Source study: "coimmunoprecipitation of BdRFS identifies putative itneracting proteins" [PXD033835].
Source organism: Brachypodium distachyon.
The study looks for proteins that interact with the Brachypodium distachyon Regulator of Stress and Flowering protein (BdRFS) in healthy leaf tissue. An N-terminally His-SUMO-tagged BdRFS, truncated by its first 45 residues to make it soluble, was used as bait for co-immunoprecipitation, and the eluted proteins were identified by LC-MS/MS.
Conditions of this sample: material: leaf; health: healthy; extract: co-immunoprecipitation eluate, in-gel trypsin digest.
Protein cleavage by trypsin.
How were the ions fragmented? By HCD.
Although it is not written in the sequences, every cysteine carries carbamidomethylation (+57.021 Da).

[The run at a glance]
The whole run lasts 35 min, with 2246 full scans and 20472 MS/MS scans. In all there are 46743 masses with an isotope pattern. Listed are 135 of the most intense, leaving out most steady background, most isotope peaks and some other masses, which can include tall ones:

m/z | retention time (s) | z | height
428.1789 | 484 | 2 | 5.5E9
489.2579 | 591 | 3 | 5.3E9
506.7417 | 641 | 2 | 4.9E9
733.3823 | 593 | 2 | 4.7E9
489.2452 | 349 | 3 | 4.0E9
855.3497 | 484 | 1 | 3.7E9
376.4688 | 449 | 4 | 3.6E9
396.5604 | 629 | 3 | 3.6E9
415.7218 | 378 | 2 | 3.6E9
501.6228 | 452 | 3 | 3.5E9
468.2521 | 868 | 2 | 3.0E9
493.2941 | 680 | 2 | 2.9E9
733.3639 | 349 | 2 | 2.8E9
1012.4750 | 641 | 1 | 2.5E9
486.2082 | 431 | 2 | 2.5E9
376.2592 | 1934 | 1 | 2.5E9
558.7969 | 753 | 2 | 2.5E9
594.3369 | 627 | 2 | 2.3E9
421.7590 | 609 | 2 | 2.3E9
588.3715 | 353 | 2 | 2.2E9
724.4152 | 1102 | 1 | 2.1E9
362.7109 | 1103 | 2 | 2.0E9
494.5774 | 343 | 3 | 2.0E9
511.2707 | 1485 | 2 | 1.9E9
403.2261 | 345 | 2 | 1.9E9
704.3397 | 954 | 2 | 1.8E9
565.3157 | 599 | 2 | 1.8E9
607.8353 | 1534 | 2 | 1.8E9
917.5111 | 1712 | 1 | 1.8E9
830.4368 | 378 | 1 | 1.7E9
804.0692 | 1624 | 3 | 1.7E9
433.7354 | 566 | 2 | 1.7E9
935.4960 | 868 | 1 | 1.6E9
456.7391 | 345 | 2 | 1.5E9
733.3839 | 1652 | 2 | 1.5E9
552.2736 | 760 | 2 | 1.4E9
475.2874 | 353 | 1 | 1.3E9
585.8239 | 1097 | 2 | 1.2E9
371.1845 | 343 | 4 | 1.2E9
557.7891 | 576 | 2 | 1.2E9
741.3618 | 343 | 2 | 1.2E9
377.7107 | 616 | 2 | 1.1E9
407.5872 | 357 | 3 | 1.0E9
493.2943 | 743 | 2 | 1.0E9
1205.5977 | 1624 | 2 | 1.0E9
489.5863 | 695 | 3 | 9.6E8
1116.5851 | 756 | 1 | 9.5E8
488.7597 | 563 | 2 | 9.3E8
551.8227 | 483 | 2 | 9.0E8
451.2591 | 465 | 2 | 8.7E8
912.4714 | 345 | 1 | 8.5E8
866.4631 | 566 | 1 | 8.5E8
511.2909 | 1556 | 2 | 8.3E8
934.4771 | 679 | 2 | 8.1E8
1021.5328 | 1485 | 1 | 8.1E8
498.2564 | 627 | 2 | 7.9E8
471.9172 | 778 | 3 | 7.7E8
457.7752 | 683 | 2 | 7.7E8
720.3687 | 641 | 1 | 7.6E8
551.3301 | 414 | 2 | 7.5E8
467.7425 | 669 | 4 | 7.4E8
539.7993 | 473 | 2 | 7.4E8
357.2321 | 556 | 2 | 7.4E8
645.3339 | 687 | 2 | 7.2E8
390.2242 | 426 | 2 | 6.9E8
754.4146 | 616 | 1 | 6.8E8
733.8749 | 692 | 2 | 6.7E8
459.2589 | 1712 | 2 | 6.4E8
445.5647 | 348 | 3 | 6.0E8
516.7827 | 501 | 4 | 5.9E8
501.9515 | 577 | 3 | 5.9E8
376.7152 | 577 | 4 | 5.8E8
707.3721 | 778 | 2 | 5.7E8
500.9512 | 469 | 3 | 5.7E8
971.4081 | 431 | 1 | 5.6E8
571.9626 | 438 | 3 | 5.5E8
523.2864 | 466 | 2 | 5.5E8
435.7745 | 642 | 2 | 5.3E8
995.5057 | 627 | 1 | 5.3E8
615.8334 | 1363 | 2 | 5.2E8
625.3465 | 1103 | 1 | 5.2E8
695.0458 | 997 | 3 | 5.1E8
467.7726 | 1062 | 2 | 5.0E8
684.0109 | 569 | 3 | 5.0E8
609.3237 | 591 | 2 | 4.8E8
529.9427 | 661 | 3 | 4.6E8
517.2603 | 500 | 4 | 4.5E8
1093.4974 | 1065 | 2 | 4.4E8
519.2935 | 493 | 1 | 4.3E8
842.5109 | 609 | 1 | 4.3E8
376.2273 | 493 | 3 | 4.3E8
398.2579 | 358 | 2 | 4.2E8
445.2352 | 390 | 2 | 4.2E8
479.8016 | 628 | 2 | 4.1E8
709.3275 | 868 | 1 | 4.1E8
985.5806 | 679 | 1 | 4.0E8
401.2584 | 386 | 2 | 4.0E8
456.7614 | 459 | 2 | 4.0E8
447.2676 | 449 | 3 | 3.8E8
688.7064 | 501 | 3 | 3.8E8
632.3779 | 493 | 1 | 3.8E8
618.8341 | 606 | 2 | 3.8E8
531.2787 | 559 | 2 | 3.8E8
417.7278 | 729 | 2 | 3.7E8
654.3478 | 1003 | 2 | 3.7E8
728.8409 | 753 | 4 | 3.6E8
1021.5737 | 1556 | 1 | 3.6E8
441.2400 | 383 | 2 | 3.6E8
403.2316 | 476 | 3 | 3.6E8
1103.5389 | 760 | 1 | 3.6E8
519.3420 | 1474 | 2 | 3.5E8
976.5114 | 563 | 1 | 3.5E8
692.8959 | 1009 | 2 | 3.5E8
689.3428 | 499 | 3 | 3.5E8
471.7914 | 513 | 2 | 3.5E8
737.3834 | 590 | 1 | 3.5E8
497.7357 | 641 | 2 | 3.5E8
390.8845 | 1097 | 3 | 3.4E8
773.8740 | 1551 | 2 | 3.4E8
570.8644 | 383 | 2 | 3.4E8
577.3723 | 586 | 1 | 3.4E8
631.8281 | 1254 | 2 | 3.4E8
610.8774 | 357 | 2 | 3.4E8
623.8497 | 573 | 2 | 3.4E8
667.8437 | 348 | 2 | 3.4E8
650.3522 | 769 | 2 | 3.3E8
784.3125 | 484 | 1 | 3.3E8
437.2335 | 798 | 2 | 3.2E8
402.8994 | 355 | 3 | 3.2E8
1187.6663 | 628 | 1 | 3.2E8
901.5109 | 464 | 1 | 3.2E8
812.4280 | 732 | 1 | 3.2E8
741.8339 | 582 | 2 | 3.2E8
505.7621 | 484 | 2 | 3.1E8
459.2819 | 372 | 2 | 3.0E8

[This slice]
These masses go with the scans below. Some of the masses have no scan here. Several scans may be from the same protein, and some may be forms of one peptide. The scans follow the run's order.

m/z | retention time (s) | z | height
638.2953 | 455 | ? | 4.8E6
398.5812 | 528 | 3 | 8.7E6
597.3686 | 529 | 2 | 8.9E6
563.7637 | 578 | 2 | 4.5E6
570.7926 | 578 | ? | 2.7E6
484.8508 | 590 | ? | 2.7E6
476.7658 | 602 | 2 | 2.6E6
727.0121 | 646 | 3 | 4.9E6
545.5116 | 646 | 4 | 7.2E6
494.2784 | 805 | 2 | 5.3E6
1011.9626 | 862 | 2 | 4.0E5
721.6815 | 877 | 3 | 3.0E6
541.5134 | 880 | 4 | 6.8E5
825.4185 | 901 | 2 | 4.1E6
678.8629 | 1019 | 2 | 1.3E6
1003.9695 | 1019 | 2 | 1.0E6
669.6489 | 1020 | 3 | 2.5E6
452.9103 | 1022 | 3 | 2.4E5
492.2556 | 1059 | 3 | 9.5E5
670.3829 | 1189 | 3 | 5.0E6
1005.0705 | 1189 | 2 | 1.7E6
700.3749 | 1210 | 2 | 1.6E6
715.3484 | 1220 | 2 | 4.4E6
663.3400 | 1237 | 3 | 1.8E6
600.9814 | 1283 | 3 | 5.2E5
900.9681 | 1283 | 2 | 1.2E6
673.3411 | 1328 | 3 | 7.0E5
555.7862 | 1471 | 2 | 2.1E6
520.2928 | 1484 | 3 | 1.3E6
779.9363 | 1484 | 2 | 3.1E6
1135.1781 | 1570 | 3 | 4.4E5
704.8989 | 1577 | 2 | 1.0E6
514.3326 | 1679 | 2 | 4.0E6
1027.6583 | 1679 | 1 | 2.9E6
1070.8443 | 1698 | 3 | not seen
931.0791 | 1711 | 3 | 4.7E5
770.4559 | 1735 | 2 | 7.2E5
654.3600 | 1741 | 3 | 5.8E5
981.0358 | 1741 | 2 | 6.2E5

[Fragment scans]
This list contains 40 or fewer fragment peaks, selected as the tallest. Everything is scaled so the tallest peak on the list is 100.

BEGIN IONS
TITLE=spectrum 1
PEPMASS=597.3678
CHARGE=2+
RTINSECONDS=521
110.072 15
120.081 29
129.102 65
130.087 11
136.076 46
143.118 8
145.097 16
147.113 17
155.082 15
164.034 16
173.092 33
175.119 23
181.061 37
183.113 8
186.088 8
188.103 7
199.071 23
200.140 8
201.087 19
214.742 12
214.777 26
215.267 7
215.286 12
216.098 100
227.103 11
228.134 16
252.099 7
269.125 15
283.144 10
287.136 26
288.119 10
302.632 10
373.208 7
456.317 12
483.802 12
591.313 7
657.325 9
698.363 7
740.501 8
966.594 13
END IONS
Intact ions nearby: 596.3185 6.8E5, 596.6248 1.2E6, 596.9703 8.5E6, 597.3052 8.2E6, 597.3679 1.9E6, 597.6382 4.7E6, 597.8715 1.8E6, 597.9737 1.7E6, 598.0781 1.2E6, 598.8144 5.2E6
Likeliest peptide: INPEGKVPIVK (confidence 90%)
From: GST N-terminal domain-containing protein (LOC100830397, I1GZH6)
Ion assignments:
mz,ion
147.11,y1
456.32,y4
740.50,y7
966.59,y9
483.80,y9++
228.13,b2
129.10,y1-H2O
130.09,y1-NH3
200.14,a2

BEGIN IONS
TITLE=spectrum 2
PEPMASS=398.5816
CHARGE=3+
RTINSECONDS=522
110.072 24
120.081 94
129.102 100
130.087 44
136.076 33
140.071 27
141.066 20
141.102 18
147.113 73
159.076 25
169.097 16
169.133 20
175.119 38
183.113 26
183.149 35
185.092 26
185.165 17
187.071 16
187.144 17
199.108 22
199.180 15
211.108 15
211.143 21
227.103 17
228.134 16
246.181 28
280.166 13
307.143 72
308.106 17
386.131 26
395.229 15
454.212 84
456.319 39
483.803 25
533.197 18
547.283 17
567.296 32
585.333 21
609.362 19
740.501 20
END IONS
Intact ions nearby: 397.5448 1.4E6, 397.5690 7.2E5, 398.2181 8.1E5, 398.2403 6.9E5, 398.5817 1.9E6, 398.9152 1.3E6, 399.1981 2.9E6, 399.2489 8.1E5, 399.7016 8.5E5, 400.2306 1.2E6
The same neutral mass as scan 1, at another charge and at about the same time. The peaks in common include that scan's b2, y1, y4, y7 and y9++.
Likeliest peptide: INPEGKVPIVK (confidence 99%)
From: GST N-terminal domain-containing protein (LOC100830397, I1GZH6)
Ion assignments:
mz,ion
147.11,y1
246.18,y2
456.32,y4
740.50,y7
483.80,y9++
228.13,b2
129.10,y1-H2O
130.09,y1-NH3
211.11,b2-NH3

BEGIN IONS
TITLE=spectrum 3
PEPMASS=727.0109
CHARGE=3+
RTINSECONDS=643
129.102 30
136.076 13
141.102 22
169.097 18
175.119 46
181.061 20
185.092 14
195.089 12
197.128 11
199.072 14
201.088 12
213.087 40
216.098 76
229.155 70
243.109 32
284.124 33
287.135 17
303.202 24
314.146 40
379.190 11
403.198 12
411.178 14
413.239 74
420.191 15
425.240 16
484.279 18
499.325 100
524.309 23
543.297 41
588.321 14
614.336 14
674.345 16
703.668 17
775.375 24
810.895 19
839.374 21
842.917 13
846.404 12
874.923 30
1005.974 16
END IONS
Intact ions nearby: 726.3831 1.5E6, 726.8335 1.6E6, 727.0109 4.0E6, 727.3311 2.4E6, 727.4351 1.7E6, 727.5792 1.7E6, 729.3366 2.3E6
Likeliest peptide: APDFGAASDGDGDRNM(ox)IIGKR (confidence 90%)
From: phosphoglucomutase (alpha-D-glucose-1,6-bisphosphate-dependent) (LOC100838190, A0A0Q3JDL9)
Ion assignments:
mz,ion
175.12,y1
588.32,y10++
674.35,y12++
775.38,y14++
810.90,y15++
846.40,y16++
874.92,y17++
1005.97,y19++
169.10,b2
284.12,b3
141.10,a2
287.14,internal-GAAS

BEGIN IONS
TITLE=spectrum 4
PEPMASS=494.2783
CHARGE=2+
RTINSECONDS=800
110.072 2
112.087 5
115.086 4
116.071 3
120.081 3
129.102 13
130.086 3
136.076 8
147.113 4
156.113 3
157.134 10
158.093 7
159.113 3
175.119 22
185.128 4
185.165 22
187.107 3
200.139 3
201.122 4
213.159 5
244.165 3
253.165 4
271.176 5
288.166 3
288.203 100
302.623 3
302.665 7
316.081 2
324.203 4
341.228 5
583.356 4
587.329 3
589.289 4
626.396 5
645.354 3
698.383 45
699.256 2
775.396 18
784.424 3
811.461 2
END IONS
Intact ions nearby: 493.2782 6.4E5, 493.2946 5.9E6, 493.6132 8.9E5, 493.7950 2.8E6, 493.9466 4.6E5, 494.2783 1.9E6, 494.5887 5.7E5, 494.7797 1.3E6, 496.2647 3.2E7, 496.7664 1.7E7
Likeliest peptide: LVSVEDVAR (confidence 90%)
From: phosphoglucomutase (alpha-D-glucose-1,6-bisphosphate-dependent) (LOC100838190, A0A0Q3JDL9)
Ion assignments:
mz,ion
175.12,y1
589.29,y5
775.40,y7
213.16,b2
158.09,y1-NH3
185.17,a2
112.09,immonium R-NH3

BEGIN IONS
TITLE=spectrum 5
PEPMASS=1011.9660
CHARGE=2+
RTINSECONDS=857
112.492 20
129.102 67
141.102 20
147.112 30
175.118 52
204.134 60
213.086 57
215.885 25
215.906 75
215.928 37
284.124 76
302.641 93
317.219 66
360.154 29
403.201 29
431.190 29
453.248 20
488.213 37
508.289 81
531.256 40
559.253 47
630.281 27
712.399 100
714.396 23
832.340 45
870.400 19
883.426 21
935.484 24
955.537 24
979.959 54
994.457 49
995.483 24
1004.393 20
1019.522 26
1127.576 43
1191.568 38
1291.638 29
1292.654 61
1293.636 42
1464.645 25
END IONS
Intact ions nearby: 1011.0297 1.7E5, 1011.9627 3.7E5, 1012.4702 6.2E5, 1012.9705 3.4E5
Likeliest peptide: APDFGAASDGDGDRNM(ox)IIGK (confidence 99%)
From: phosphoglucomutase (alpha-D-glucose-1,6-bisphosphate-dependent) (LOC100838190, A0A0Q3JDL9)
Ion assignments:
mz,ion
147.11,y1
204.13,y2
317.22,y3
1019.52,y9
1191.57,y11
870.40,y17++
284.12,b3
431.19,b4
488.21,b5
559.25,b6
630.28,b7
832.34,b9
1004.39,b11
129.10,y1-H2O
1127.58,y11-CH4SO
141.10,a2
531.26,a6
979.96,prec-CH4SO++
360.15,internal-PDF

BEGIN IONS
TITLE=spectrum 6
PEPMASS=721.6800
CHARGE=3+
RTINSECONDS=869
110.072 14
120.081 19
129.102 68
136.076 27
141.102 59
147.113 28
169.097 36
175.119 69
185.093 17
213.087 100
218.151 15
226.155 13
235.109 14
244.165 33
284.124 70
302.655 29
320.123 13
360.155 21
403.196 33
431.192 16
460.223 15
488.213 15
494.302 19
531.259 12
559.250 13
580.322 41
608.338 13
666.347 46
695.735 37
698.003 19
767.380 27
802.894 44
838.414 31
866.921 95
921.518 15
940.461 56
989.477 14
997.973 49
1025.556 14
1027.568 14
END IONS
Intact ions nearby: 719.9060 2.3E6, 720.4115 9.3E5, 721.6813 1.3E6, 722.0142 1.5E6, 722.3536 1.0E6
Relative to scan 3, the neutral mass is about 15.99 Da lighter. The peaks in common include that scan's b2, b3 and y1. Shifted by that mass, divided by the ion's charge: scan 3's y10++ to 580.32, y12++ to 666.35, y14++ to 767.38, y15++ to 802.89, y16++ to 838.41.
Likeliest peptide: APDFGAASDGDGDRNMIIGKR (confidence 99%)
From: phosphoglucomutase (alpha-D-glucose-1,6-bisphosphate-dependent) (LOC100838190, A0A0Q3JDL9)
Ion assignments:
mz,ion
175.12,y1
494.30,y8++
580.32,y10++
666.35,y12++
767.38,y14++
802.89,y15++
838.41,y16++
866.92,y17++
940.46,y18++
997.97,y19++
698.00,y20+++
169.10,b2
284.12,b3
431.19,b4
488.21,b5
559.25,b6
141.10,a2
403.20,a4
460.22,a5
531.26,a6
185.09,internal-PD-CO
213.09,internal-PD
320.12,internal-DFG
360.16,internal-PDF
120.08,immonium F

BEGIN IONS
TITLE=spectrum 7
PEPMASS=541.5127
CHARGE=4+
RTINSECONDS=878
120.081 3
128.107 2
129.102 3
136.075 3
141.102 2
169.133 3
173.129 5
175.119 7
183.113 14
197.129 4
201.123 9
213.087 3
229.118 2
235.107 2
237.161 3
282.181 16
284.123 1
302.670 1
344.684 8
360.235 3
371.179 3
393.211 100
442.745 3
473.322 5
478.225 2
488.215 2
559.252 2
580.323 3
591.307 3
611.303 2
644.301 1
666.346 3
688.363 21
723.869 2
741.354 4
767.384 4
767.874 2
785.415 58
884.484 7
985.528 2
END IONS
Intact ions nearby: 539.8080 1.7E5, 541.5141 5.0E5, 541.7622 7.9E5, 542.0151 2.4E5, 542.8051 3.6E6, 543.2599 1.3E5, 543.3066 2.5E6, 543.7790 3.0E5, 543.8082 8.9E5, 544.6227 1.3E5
The same neutral mass as scan 6, at another charge and at about the same time. The peaks in common include that scan's b3, b5, b6, y1, y10++, y12++ and y14++.
Likeliest peptide: APDFGAASDGDGDRNMIIGKR (confidence 90%)
From: phosphoglucomutase (alpha-D-glucose-1,6-bisphosphate-dependent) (LOC100838190, A0A0Q3JDL9)
Ion assignments:
mz,ion
175.12,y1
360.24,y3
473.32,y4
237.16,y4++
580.32,y10++
666.35,y12++
723.87,y13++
767.38,y14++
284.12,b3
488.22,b5
559.25,b6
141.10,a2
120.08,immonium F

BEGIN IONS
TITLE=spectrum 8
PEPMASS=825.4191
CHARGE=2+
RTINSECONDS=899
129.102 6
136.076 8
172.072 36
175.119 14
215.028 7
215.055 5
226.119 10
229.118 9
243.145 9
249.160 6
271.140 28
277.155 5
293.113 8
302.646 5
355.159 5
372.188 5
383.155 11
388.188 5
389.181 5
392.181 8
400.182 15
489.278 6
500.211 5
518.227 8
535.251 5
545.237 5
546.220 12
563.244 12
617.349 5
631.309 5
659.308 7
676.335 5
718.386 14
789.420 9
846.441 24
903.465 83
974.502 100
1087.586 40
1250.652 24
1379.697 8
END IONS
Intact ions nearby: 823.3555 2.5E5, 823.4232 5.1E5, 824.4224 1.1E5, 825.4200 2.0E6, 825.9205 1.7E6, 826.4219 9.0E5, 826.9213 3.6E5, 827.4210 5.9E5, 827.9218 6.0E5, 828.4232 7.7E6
Likeliest peptide: GNVEYIAGGATQNSIR (confidence 99%)
From: Adenosine kinase (LOC100838929, I1IBR3)
Ion assignments:
mz,ion
175.12,y1
489.28,y4
718.39,y6
789.42,y7
846.44,y8
903.47,y9
974.50,y10
1087.59,y11
1250.65,y12
1379.70,y13
172.07,b2
271.14,b3
400.18,b4
563.24,b5
676.34,b6
383.16,b4-NH3
545.24,b5-H2O
546.22,b5-NH3
659.31,b6-NH3
243.15,a3
372.19,a4
535.25,a5
229.12,internal-VE
249.16,internal-YI-CO
277.16,internal-YI
293.11,internal-EY
392.18,internal-VEY
136.08,immonium Y

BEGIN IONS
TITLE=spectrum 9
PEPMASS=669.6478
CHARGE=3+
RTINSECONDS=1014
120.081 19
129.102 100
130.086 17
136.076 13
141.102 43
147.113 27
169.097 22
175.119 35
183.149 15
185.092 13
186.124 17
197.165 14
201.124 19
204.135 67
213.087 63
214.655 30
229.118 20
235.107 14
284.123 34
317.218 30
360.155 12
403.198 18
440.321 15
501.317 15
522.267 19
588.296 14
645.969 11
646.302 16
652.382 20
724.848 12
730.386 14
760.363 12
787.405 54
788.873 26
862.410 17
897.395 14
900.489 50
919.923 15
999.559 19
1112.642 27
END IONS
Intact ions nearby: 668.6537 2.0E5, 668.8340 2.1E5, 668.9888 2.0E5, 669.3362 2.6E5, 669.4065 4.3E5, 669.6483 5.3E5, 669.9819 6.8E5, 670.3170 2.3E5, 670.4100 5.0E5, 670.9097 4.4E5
Relative to scan 5, the neutral mass is about 16.00 Da lighter. Recurring here: scan 5's b3, y1, y2 and y3. Shifted by that mass, divided by the ion's charge: that scan's y17++ to 862.41.
Likeliest peptide: APDFGAASDGDGDRNMIIGK (confidence 90%)
From: phosphoglucomutase (alpha-D-glucose-1,6-bisphosphate-dependent) (LOC100838190, A0A0Q3JDL9)
Ion assignments:
mz,ion
147.11,y1
204.14,y2
317.22,y3
588.30,y11++
724.85,y14++
760.36,y15++
788.87,y16++
862.41,y17++
919.92,y18++
645.97,y19+++
169.10,b2
284.12,b3
129.10,y1-H2O
130.09,y1-NH3
186.12,y2-H2O
141.10,a2
360.16,internal-PDF
120.08,immonium F
646.30,y19+++ isotope

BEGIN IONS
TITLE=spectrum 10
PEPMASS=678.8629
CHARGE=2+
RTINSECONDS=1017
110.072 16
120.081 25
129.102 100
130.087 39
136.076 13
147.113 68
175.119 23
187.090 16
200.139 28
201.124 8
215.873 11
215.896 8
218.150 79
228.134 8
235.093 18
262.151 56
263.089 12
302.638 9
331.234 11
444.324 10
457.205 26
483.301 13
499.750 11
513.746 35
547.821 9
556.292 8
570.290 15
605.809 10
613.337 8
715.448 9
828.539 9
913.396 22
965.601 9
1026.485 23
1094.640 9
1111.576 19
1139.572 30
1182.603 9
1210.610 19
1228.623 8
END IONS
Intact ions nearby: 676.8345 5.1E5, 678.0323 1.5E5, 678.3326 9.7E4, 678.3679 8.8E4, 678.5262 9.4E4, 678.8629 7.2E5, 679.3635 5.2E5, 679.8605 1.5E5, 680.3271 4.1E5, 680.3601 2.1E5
Likeliest peptide: MMEHLRDLIAK (confidence 99%)
From: phosphoglucomutase (alpha-D-glucose-1,6-bisphosphate-dependent) (LOC100838190, A0A0Q3JDL9)
Ion assignments:
mz,ion
147.11,y1
218.15,y2
331.23,y3
444.32,y4
715.45,y6
828.54,y7
965.60,y8
483.30,y8++
1094.64,y9
547.82,y9++
613.34,y10++
263.09,b2
913.40,b7
457.21,b7++
1026.49,b8
513.75,b8++
1139.57,b9
570.29,b9++
1210.61,b10
605.81,b10++
129.10,y1-H2O
130.09,y1-NH3
200.14,y2-H2O
201.12,y2-NH3
235.09,a2
1111.58,a9
110.07,immonium H

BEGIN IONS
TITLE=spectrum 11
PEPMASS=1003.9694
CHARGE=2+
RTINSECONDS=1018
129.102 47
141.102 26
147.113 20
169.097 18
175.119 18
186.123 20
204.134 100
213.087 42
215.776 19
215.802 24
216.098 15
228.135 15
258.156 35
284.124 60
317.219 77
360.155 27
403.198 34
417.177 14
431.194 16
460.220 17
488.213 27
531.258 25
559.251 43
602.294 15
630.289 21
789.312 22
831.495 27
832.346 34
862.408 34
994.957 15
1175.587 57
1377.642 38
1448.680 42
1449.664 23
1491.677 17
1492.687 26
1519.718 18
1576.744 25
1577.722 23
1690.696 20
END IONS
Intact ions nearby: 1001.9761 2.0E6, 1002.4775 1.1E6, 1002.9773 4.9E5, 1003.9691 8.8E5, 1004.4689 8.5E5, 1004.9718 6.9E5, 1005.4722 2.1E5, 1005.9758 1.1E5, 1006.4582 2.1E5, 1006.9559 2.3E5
The same neutral mass as scan 9, at another charge and at about the same time. The peaks in common include that scan's b2, b3, y1, y2, y3 and y17++.
Likeliest peptide: APDFGAASDGDGDRNMIIGK (confidence 99%)
From: phosphoglucomutase (alpha-D-glucose-1,6-bisphosphate-dependent) (LOC100838190, A0A0Q3JDL9)
Ion assignments:
mz,ion
147.11,y1
204.13,y2
317.22,y3
831.50,y7
1175.59,y11
1377.64,y13
1448.68,y14
1519.72,y15
1576.74,y16
862.41,y17++
169.10,b2
284.12,b3
431.19,b4
488.21,b5
559.25,b6
630.29,b7
832.35,b9
789.31,b16++
129.10,y1-H2O
186.12,y2-H2O
141.10,a2
403.20,a4
460.22,a5
531.26,a6
602.29,a7
994.96,prec-H2O++
213.09,internal-PD
360.16,internal-PDF
417.18,internal-PDFG

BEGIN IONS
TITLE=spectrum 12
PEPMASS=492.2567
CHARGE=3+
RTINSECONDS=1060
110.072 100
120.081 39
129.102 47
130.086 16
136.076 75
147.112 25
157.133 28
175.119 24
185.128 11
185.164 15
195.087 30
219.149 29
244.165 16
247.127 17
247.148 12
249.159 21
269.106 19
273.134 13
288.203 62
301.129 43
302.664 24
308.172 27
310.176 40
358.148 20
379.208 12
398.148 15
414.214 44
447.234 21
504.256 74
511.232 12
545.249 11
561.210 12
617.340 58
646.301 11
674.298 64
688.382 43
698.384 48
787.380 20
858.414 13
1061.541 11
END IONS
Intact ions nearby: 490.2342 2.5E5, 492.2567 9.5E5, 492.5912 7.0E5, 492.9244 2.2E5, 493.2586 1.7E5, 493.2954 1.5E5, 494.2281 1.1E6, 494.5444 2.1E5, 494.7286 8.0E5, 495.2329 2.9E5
Likeliest peptide: LYHMEIALGHYK (confidence 99%)
From: GST N-terminal domain-containing protein (LOC100830397, I1GZH6)
Ion assignments:
mz,ion
147.11,y1
310.18,y2
447.23,y3
504.26,y4
617.34,y5
688.38,y6
1061.54,y9
414.21,b3
545.25,b4
273.13,b4++
674.30,b5
787.38,b6
858.41,b7
129.10,y1-H2O
130.09,y1-NH3
249.16,a2
646.30,a5
157.13,internal-IA-CO
185.13,internal-IA
195.09,internal-GH
269.11,internal-HM
301.13,internal-YH
308.17,internal-LGH
358.15,internal-GHY
379.21,internal-ALGH
398.15,internal-HME
511.23,internal-HMEI
561.21,internal-YHME
110.07,immonium H
136.08,immonium Y

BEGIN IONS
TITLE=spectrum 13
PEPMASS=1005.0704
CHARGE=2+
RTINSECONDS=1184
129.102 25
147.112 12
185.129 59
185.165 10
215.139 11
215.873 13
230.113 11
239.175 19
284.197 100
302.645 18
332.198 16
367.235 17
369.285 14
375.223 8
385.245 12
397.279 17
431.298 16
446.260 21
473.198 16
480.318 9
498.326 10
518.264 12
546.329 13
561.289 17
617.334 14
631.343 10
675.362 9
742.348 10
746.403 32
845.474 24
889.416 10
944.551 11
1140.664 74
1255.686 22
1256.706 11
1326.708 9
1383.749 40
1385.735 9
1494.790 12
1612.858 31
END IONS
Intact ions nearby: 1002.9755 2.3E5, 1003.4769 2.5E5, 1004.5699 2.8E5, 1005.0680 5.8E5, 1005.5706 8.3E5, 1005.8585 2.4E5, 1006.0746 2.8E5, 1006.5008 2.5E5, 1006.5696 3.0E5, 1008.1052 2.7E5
Likeliest peptide: IAVITQGADPVVVAEDGKVK (confidence 99%)
From: Adenosine kinase (LOC100838929, I1IBR3)
Ion assignments:
mz,ion
147.11,y1
431.30,y4
546.33,y5
675.36,y6
746.40,y7
845.47,y8
944.55,y9
1140.66,y11
1255.69,y12
1326.71,y13
1383.75,y14
1612.86,y16
185.13,b2
284.20,b3
397.28,b4
498.33,b5
129.10,y1-H2O
1494.79,y15-NH3
480.32,b5-H2O
369.29,a4
215.14,internal-IT
230.11,internal-TQ
385.25,internal-AVIT

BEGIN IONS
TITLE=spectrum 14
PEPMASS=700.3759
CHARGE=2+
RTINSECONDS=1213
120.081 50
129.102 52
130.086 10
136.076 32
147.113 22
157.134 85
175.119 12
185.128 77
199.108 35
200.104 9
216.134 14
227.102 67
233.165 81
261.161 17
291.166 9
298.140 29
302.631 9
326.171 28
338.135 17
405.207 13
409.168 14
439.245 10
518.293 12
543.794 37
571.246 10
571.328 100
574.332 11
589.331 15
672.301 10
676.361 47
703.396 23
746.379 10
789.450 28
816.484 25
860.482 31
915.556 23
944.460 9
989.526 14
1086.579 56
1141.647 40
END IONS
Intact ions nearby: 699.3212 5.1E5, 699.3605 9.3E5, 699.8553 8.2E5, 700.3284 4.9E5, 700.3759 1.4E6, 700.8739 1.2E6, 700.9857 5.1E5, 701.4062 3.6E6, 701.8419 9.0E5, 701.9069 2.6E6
Likeliest peptide: ALEPEALSALNSGK (confidence 99%)
From: Glycosyltransferase (LOC100826193, I1GZD7)
Ion assignments:
mz,ion
147.11,y1
291.17,y3
405.21,y4
518.29,y5
589.33,y6
676.36,y7
789.45,y8
860.48,y9
989.53,y10
1086.58,y11
543.79,y11++
185.13,b2
129.10,y1-H2O
130.09,y1-NH3
157.13,a2
199.11,internal-EP-CO
227.10,internal-EP
298.14,internal-PEA

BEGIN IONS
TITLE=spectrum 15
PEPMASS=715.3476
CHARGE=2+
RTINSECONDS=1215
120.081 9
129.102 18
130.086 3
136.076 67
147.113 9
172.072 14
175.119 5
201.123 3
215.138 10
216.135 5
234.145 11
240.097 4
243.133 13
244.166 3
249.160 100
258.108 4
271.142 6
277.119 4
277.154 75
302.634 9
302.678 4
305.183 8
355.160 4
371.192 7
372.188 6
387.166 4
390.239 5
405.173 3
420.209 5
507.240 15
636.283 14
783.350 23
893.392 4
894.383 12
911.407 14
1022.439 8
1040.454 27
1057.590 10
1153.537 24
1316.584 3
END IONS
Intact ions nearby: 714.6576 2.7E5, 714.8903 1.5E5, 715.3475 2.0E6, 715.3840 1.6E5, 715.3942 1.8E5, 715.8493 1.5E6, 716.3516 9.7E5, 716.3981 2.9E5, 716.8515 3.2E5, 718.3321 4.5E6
Likeliest peptide: LYIEQFESDASK (confidence 99%)
From: phosphoglucomutase (alpha-D-glucose-1,6-bisphosphate-dependent) (LOC100838190, A0A0Q3JDL9)
Ion assignments:
mz,ion
147.11,y1
234.15,y2
305.18,y3
420.21,y4
507.24,y5
636.28,y6
783.35,y7
911.41,y8
1040.45,y9
1153.54,y10
277.15,b2
390.24,b3
129.10,y1-H2O
130.09,y1-NH3
216.14,y2-H2O
893.39,y8-H2O
894.38,y8-NH3
1022.44,y9-H2O
249.16,a2
215.14,internal-IE-CO
240.10,internal-EQ-H2O
243.13,internal-IE
258.11,internal-EQ
277.12,internal-FE
371.19,internal-IEQ
120.08,immonium F
136.08,immonium Y

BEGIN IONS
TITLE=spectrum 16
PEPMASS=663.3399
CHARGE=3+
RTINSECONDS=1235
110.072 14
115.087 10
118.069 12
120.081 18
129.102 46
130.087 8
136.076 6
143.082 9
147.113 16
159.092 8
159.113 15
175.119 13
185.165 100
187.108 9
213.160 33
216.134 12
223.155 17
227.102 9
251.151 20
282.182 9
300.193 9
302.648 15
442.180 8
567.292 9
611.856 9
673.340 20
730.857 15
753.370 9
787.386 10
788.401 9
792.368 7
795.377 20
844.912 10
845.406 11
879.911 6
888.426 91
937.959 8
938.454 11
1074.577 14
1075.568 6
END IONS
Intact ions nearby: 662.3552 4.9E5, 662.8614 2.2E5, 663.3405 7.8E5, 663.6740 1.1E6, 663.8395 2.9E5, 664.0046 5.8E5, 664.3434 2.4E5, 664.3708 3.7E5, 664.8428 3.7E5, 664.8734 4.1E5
Likeliest peptide: LVSVEDVAREHWATYGR (confidence 99%)
From: phosphoglucomutase (alpha-D-glucose-1,6-bisphosphate-dependent) (LOC100838190, A0A0Q3JDL9)
Ion assignments:
mz,ion
175.12,y1
567.29,y5
753.37,y6
673.34,y11++
730.86,y12++
795.38,y13++
844.91,y14++
888.43,y15++
937.96,y16++
213.16,b2
300.19,b3
879.91,y15-NH3++
282.18,b3-H2O
788.40,b14-H2O++
185.17,a2
159.11,internal-VS-CO
187.11,internal-VS
110.07,immonium H
136.08,immonium Y
159.09,immonium W
938.45,y16++ isotope

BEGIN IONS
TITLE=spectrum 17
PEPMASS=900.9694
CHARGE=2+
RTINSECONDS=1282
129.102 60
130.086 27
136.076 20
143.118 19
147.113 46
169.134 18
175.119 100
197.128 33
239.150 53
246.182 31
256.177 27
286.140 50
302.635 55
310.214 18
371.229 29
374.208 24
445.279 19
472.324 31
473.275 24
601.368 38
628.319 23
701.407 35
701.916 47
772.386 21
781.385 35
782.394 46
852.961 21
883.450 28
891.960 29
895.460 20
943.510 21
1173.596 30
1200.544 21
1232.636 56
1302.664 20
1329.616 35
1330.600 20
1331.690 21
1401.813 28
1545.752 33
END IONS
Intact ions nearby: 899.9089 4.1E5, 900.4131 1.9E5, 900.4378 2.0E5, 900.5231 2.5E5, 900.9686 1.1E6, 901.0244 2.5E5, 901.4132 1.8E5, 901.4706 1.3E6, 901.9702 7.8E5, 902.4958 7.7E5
Likeliest peptide: VRGWETENVEEIALR (confidence 99%)
From: Adenosine kinase (LOC100838929, I1IBR3)
Ion assignments:
mz,ion
175.12,y1
472.32,y4
601.37,y5
943.51,y8
1173.60,y10
1302.66,y11
1545.75,y13
256.18,b2
628.32,b5
1200.54,b10
1329.62,b11
239.15,b2-NH3
891.96,prec-H2O++

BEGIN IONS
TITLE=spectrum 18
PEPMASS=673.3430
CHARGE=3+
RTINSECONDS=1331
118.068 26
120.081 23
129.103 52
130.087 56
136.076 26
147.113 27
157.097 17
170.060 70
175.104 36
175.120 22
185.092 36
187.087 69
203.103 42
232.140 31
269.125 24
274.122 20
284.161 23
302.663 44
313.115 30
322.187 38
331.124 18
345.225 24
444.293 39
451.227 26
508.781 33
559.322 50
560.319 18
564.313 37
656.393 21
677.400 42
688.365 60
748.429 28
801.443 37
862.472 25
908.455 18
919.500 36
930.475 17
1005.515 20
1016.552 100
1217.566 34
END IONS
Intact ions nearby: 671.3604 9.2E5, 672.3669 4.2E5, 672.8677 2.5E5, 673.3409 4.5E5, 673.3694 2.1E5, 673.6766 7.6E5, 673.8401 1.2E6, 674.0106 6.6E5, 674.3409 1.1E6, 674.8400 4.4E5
Likeliest peptide: TTVVDREDTAELEDVLGR (confidence 99%)
From: Glycosyltransferase (LOC100826193, I1GZD7)
Ion assignments:
mz,ion
175.12,y1
232.14,y2
345.23,y3
444.29,y4
559.32,y5
688.37,y6
801.44,y7
930.48,y8
908.46,y16++
203.10,b2
1217.57,b11
185.09,b2-H2O
284.16,b3-H2O
175.10,a2

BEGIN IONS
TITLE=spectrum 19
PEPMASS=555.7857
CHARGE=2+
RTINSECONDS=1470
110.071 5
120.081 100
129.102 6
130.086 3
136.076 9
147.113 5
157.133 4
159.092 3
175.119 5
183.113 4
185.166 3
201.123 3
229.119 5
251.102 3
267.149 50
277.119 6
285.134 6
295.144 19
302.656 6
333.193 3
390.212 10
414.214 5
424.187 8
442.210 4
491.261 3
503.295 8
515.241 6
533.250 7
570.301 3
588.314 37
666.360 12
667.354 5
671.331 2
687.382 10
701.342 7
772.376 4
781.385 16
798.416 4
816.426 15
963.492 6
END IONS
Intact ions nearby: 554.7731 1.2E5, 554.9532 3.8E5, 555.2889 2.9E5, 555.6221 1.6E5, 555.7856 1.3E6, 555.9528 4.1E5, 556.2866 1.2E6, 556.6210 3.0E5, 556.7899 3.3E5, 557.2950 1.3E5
Likeliest peptide: FFEVPTGWK (confidence 99%)
From: phosphoglucomutase (alpha-D-glucose-1,6-bisphosphate-dependent) (LOC100838190, A0A0Q3JDL9)
Ion assignments:
mz,ion
147.11,y1
333.19,y2
390.21,y3
491.26,y4
588.31,y5
687.38,y6
816.43,y7
963.49,y8
295.14,b2
424.19,b3
129.10,y1-H2O
130.09,y1-NH3
570.30,y5-H2O
798.42,y7-H2O
267.15,a2
201.12,internal-EV-CO
229.12,internal-EV
277.12,internal-FE
442.21,internal-PTGW
120.08,immonium F
159.09,immonium W

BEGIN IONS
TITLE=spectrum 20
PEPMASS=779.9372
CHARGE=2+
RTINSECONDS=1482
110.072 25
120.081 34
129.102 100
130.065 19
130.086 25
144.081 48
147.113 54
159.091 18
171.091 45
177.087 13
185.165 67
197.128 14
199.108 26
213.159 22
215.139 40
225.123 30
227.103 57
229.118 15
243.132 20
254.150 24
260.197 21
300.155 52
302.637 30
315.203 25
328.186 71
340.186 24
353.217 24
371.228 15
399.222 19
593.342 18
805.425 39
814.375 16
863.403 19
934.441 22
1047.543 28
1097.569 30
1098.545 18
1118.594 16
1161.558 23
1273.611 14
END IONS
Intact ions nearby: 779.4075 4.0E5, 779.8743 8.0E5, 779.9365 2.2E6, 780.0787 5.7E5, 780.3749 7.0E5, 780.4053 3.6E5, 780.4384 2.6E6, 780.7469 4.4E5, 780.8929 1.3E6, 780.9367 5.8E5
Likeliest peptide: LVDLANKPDWFLK (confidence 99%)
From: GST N-terminal domain-containing protein (LOC100830397, I1GZH6)
Ion assignments:
mz,ion
147.11,y1
260.20,y2
593.34,y4
805.43,y6
1118.59,y9
213.16,b2
328.19,b3
129.10,y1-H2O
130.09,y1-NH3
185.17,a2
300.16,internal-DLA
399.22,internal-VDLA
120.08,immonium F
159.09,immonium W

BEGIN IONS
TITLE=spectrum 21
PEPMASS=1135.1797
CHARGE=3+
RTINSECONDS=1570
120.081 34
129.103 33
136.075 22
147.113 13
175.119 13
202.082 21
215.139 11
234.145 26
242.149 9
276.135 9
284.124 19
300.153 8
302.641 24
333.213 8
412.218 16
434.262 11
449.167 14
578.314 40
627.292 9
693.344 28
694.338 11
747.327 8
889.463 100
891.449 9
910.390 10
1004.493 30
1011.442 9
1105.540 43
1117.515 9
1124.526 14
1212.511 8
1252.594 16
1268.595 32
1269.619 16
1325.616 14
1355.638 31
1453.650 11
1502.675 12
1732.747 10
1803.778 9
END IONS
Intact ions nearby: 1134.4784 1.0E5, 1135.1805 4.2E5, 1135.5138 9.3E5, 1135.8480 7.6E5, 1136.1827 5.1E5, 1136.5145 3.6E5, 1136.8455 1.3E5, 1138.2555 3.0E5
Likeliest peptide: SNPGEKYGDYTLQFADDFSYTDPVDGSTVSK (confidence 99%)
From: phosphoglucomutase (alpha-D-glucose-1,6-bisphosphate-dependent) (LOC100838190, A0A0Q3JDL9)
Ion assignments:
mz,ion
147.11,y1
234.15,y2
333.21,y3
434.26,y4
578.31,y6
693.34,y7
889.46,y9
1004.49,y10
1105.54,y11
1268.60,y12
1355.64,y13
1502.68,y14
1732.75,y16
1803.78,y17
202.08,b2
1212.51,b11
1325.62,b12
1453.65,b13
129.10,y1-H2O
215.14,internal-TL
242.15,internal-LQ
276.14,internal-QF
284.12,internal-PGE
412.22,internal-PGEK
449.17,internal-FADD
120.08,immonium F
136.08,immonium Y

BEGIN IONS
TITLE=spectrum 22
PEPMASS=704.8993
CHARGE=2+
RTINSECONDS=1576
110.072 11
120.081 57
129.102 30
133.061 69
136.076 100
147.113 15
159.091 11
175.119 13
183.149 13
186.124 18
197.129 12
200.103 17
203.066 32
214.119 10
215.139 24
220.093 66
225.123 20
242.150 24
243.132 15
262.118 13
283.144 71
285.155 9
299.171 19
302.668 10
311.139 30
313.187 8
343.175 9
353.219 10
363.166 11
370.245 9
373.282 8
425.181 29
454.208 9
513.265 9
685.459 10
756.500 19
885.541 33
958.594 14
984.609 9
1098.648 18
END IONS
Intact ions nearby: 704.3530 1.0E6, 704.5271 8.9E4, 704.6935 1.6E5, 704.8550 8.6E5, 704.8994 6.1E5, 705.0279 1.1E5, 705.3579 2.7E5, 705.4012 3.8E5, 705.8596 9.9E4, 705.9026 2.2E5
Likeliest peptide: YFNVEAAQIIIK (confidence 99%)
From: phosphoglucomutase (alpha-D-glucose-1,6-bisphosphate-dependent) (LOC100838190, A0A0Q3JDL9)
Ion assignments:
mz,ion
147.11,y1
373.28,y3
685.46,y6
756.50,y7
885.54,y8
984.61,y9
1098.65,y10
311.14,b2
425.18,b3
129.10,y1-H2O
370.25,y7-NH3++
283.14,a2
186.12,internal-NV-CO
200.10,internal-AQ
214.12,internal-NV
242.15,internal-QI
262.12,internal-FN
313.19,internal-AQI
120.08,immonium F
136.08,immonium Y

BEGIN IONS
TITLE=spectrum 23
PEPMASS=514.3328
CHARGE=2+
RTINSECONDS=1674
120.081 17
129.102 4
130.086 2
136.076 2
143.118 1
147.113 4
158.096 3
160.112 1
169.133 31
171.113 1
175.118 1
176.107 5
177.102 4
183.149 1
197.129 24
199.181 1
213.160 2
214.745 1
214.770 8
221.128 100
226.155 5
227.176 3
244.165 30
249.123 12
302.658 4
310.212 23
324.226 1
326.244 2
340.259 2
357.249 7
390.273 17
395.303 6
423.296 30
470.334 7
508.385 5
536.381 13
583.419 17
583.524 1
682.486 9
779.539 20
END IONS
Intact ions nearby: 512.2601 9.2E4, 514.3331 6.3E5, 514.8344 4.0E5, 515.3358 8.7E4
Likeliest peptide: TFPVILLPK (confidence 99%)
From: Adenosine kinase (LOC100838929, I1IBR3)
Ion assignments:
mz,ion
147.11,y1
244.17,y2
357.25,y3
470.33,y4
583.42,y5
682.49,y6
779.54,y7
390.27,y7++
249.12,b2
129.10,y1-H2O
130.09,y1-NH3
226.16,y2-H2O
221.13,a2
169.13,internal-PV-CO
197.13,internal-PV
199.18,internal-IL-CO
213.16,internal-VI
227.18,internal-IL
310.21,internal-PVI
324.23,internal-LLP
326.24,internal-VIL
340.26,internal-ILL
423.30,internal-PVIL
536.38,internal-PVILL
120.08,immonium F

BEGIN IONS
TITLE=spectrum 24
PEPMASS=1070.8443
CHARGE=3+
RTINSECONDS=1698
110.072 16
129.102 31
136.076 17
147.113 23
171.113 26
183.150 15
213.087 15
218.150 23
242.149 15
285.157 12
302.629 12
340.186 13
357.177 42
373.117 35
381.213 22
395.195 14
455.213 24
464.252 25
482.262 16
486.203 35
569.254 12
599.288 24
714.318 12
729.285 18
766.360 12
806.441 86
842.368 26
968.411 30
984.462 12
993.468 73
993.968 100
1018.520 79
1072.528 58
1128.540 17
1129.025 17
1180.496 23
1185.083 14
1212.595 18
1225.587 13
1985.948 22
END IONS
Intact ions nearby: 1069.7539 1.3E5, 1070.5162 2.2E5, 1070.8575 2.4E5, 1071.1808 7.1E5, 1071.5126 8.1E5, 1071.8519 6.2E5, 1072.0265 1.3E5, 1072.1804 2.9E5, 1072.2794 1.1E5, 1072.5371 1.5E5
Likeliest peptide: LGADPDCILNGVPLEDFGDGHPDPNLTYAK (confidence 99%)
From: phosphoglucomutase (alpha-D-glucose-1,6-bisphosphate-dependent) (LOC100838190, A0A0Q3JDL9)
Ion assignments:
mz,ion
147.11,y1
218.15,y2
381.21,y3
482.26,y4
806.44,y7
1018.52,y9
1212.60,y11
766.36,y14++
1985.95,y18
993.47,y18++
1128.54,y21++
1185.08,y22++
171.11,b2
242.15,b3
357.18,b4
569.25,b6
729.29,b7
842.37,b8
1225.59,b12
129.10,y1-H2O
464.25,y4-H2O
984.46,y18-H2O++
213.09,internal-DP
285.16,internal-LNG
340.19,internal-PLE
373.12,internal-PDC
455.21,internal-PLED
486.20,internal-PDCI
599.29,internal-PDCIL
110.07,immonium H
136.08,immonium Y
993.97,y18++ isotope

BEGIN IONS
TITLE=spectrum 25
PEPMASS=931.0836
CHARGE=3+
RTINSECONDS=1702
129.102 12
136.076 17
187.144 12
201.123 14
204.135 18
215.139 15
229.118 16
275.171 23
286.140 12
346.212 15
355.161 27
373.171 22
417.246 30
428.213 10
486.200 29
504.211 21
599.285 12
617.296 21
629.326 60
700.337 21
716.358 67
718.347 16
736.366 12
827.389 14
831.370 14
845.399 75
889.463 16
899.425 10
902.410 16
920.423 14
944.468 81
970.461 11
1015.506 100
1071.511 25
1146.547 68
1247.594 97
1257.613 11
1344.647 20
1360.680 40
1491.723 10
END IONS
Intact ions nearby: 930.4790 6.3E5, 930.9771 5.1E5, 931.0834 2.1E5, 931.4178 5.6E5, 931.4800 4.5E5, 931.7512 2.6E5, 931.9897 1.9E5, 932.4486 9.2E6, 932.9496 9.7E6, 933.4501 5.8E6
Likeliest peptide: YGDYTLQFADDFSYTDPVDGSTVSK (confidence 60%); other (confidence 40%)
From: phosphoglucomutase (alpha-D-glucose-1,6-bisphosphate-dependent) (LOC100838190, A0A0Q3JDL9), if the peptide is right
Ion assignments:
mz,ion
889.46,y9
902.41,y17++
129.10,y1-H2O
136.08,immonium Y
Probable co-eluting peptide: TLTSLSSVTAYGFDLER, 2+, precursor 930.48. Ions: b2 215.14, y3 417.25, y6 736.37, y7 899.43, y8 970.46, y9 1071.51, y11 1257.61, y12 1344.65

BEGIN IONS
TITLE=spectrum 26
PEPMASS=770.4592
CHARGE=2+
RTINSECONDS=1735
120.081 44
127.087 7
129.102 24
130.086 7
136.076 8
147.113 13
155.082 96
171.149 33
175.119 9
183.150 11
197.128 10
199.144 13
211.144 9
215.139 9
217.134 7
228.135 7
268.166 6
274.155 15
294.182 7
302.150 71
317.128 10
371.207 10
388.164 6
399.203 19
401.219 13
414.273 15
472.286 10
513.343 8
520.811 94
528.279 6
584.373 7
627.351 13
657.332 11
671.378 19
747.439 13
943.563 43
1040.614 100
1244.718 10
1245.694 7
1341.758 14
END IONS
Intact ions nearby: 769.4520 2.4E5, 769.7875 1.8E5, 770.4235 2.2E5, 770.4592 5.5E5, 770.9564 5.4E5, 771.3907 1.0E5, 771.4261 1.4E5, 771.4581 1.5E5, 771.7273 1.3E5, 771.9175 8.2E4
Likeliest peptide: VVPGFPPVYAVGPLK (confidence 90%)
From: Glycosyltransferase (LOC100826193, I1GZD7)
Ion assignments:
mz,ion
147.11,y1
414.27,y4
513.34,y5
584.37,y6
747.44,y7
943.56,y9
472.29,y9++
1040.61,y10
520.81,y10++
1244.72,y12
1341.76,y13
671.38,y13++
199.14,b2
129.10,y1-H2O
130.09,y1-NH3
171.15,a2
127.09,internal-PG-CO
155.08,internal-PG
183.15,internal-PL-CO
197.13,internal-VP
211.14,internal-PL
228.14,internal-AVG
268.17,internal-GPL
294.18,internal-PPV
302.15,internal-PGF
399.20,internal-PGFP
401.22,internal-VPGF
528.28,internal-PPVYA
627.35,internal-PPVYAV
120.08,immonium F
136.08,immonium Y

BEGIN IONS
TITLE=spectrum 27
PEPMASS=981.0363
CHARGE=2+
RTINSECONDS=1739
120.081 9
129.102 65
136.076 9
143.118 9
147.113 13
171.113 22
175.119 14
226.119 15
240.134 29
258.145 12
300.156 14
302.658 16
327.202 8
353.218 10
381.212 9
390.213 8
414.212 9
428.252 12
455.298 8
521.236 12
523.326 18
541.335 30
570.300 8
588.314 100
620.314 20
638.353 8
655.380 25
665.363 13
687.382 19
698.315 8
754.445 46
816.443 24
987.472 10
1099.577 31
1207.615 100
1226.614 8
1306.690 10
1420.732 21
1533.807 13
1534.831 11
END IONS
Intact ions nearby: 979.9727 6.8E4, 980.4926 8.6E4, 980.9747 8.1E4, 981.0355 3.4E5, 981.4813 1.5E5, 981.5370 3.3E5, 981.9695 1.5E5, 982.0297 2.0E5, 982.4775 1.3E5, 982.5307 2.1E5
Against scan 19, the neutral mass is about 850.50 Da heavier. Shared peaks include that scan's y1, y3, y5 and y6.
Likeliest peptide: VAEKLNVPFFEVPTGWK (confidence 99%)
From: phosphoglucomutase (alpha-D-glucose-1,6-bisphosphate-dependent) (LOC100838190, A0A0Q3JDL9)
Ion assignments:
mz,ion
147.11,y1
390.21,y3
588.31,y5
687.38,y6
1207.62,y10
1306.69,y11
1420.73,y12
1533.81,y13
171.11,b2
300.16,b3
428.25,b4
541.34,b5
655.38,b6
754.45,b7
129.10,y1-H2O
570.30,y5-H2O
523.33,b5-H2O
638.35,b6-NH3
143.12,a2
240.13,internal-EK-H2O
258.15,internal-EK
327.20,internal-LNV
455.30,internal-KLNV
521.24,internal-PFFE
120.08,immonium F

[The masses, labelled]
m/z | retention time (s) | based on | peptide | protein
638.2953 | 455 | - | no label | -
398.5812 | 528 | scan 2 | INPEGKVPIVK | GST N-terminal domain-containing protein (I1GZH6)
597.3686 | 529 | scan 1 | INPEGKVPIVK | GST N-terminal domain-containing protein (I1GZH6)
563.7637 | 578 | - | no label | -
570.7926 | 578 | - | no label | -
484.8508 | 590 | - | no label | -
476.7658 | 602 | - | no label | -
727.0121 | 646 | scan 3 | APDFGAASDGDGDRNM(ox)IIGKR | phosphoglucomutase (alpha-D-glucose-1,6-bisphosphate-dependent) (A0A0Q3JDL9)
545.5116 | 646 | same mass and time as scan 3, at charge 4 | APDFGAASDGDGDRNM(ox)IIGKR | phosphoglucomutase (alpha-D-glucose-1,6-bisphosphate-dependent) (A0A0Q3JDL9)
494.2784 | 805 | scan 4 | LVSVEDVAR | phosphoglucomutase (alpha-D-glucose-1,6-bisphosphate-dependent) (A0A0Q3JDL9)
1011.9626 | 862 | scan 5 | APDFGAASDGDGDRNM(ox)IIGK | phosphoglucomutase (alpha-D-glucose-1,6-bisphosphate-dependent) (A0A0Q3JDL9)
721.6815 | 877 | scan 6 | APDFGAASDGDGDRNMIIGKR | phosphoglucomutase (alpha-D-glucose-1,6-bisphosphate-dependent) (A0A0Q3JDL9)
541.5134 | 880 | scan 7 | APDFGAASDGDGDRNMIIGKR | phosphoglucomutase (alpha-D-glucose-1,6-bisphosphate-dependent) (A0A0Q3JDL9)
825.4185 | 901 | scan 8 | GNVEYIAGGATQNSIR | Adenosine kinase (I1IBR3)
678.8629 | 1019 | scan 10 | MMEHLRDLIAK | phosphoglucomutase (alpha-D-glucose-1,6-bisphosphate-dependent) (A0A0Q3JDL9)
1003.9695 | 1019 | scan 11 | APDFGAASDGDGDRNMIIGK | phosphoglucomutase (alpha-D-glucose-1,6-bisphosphate-dependent) (A0A0Q3JDL9)
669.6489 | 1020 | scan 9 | APDFGAASDGDGDRNMIIGK | phosphoglucomutase (alpha-D-glucose-1,6-bisphosphate-dependent) (A0A0Q3JDL9)
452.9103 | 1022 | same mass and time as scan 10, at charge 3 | MMEHLRDLIAK | phosphoglucomutase (alpha-D-glucose-1,6-bisphosphate-dependent) (A0A0Q3JDL9)
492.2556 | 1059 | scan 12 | LYHMEIALGHYK | GST N-terminal domain-containing protein (I1GZH6)
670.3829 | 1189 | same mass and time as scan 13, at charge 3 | IAVITQGADPVVVAEDGKVK | Adenosine kinase (I1IBR3)
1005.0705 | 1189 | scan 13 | IAVITQGADPVVVAEDGKVK | Adenosine kinase (I1IBR3)
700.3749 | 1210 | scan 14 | ALEPEALSALNSGK | Glycosyltransferase (I1GZD7)
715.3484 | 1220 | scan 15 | LYIEQFESDASK | phosphoglucomutase (alpha-D-glucose-1,6-bisphosphate-dependent) (A0A0Q3JDL9)
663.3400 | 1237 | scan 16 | LVSVEDVAREHWATYGR | phosphoglucomutase (alpha-D-glucose-1,6-bisphosphate-dependent) (A0A0Q3JDL9)
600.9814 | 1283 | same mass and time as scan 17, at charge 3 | VRGWETENVEEIALR | Adenosine kinase (I1IBR3)
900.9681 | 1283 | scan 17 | VRGWETENVEEIALR | Adenosine kinase (I1IBR3)
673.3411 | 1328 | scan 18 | TTVVDREDTAELEDVLGR | Glycosyltransferase (I1GZD7)
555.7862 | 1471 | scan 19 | FFEVPTGWK | phosphoglucomutase (alpha-D-glucose-1,6-bisphosphate-dependent) (A0A0Q3JDL9)
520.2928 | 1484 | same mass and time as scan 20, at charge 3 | LVDLANKPDWFLK | GST N-terminal domain-containing protein (I1GZH6)
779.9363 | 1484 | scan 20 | LVDLANKPDWFLK | GST N-terminal domain-containing protein (I1GZH6)
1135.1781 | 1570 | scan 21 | SNPGEKYGDYTLQFADDFSYTDPVDGSTVSK | phosphoglucomutase (alpha-D-glucose-1,6-bisphosphate-dependent) (A0A0Q3JDL9)
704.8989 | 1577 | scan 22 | YFNVEAAQIIIK | phosphoglucomutase (alpha-D-glucose-1,6-bisphosphate-dependent) (A0A0Q3JDL9)
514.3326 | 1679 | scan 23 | TFPVILLPK | Adenosine kinase (I1IBR3)
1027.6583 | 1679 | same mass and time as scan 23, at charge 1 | TFPVILLPK | Adenosine kinase (I1IBR3)
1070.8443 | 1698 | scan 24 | LGADPDCILNGVPLEDFGDGHPDPNLTYAK | phosphoglucomutase (alpha-D-glucose-1,6-bisphosphate-dependent) (A0A0Q3JDL9)
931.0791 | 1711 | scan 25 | YGDYTLQFADDFSYTDPVDGSTVSK (uncertain) | phosphoglucomutase (alpha-D-glucose-1,6-bisphosphate-dependent) (A0A0Q3JDL9), if the peptide is right
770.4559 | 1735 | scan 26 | VVPGFPPVYAVGPLK | Glycosyltransferase (I1GZD7)
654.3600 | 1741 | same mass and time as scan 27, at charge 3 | VAEKLNVPFFEVPTGWK | phosphoglucomutase (alpha-D-glucose-1,6-bisphosphate-dependent) (A0A0Q3JDL9)
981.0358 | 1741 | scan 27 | VAEKLNVPFFEVPTGWK | phosphoglucomutase (alpha-D-glucose-1,6-bisphosphate-dependent) (A0A0Q3JDL9)

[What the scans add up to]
- Scans 1, 2, 12 and 20: 3 peptides of GST N-terminal domain-containing protein (LOC100830397, I1GZH6). These scans cover residues 91-114 and 207-218 of its 262 residues.
- Scans 3, 4, 5, 6, 7, 9, 10, 11, 15, 16, 19, 21, 22, 24 and 27: 11 peptides of phosphoglucomutase (alpha-D-glucose-1,6-bisphosphate-dependent) (LOC100838190, A0A0Q3JDL9). These scans cover residues 104-115, 273-302, 313-333, 376-392, 447-463, 482-523 and 552-563 of its 598 residues. Scan 25 may belong here too.
- Scans 8, 13, 17 and 23: 4 peptides of Adenosine kinase (LOC100838929, I1IBR3). These scans cover residues 58-73, 233-247 and 261-289 of its 345 residues.
- Scans 14, 18 and 26: 3 peptides of Glycosyltransferase (LOC100826193, I1GZD7). These scans cover residues 231-259 and 331-348 of its 487 residues.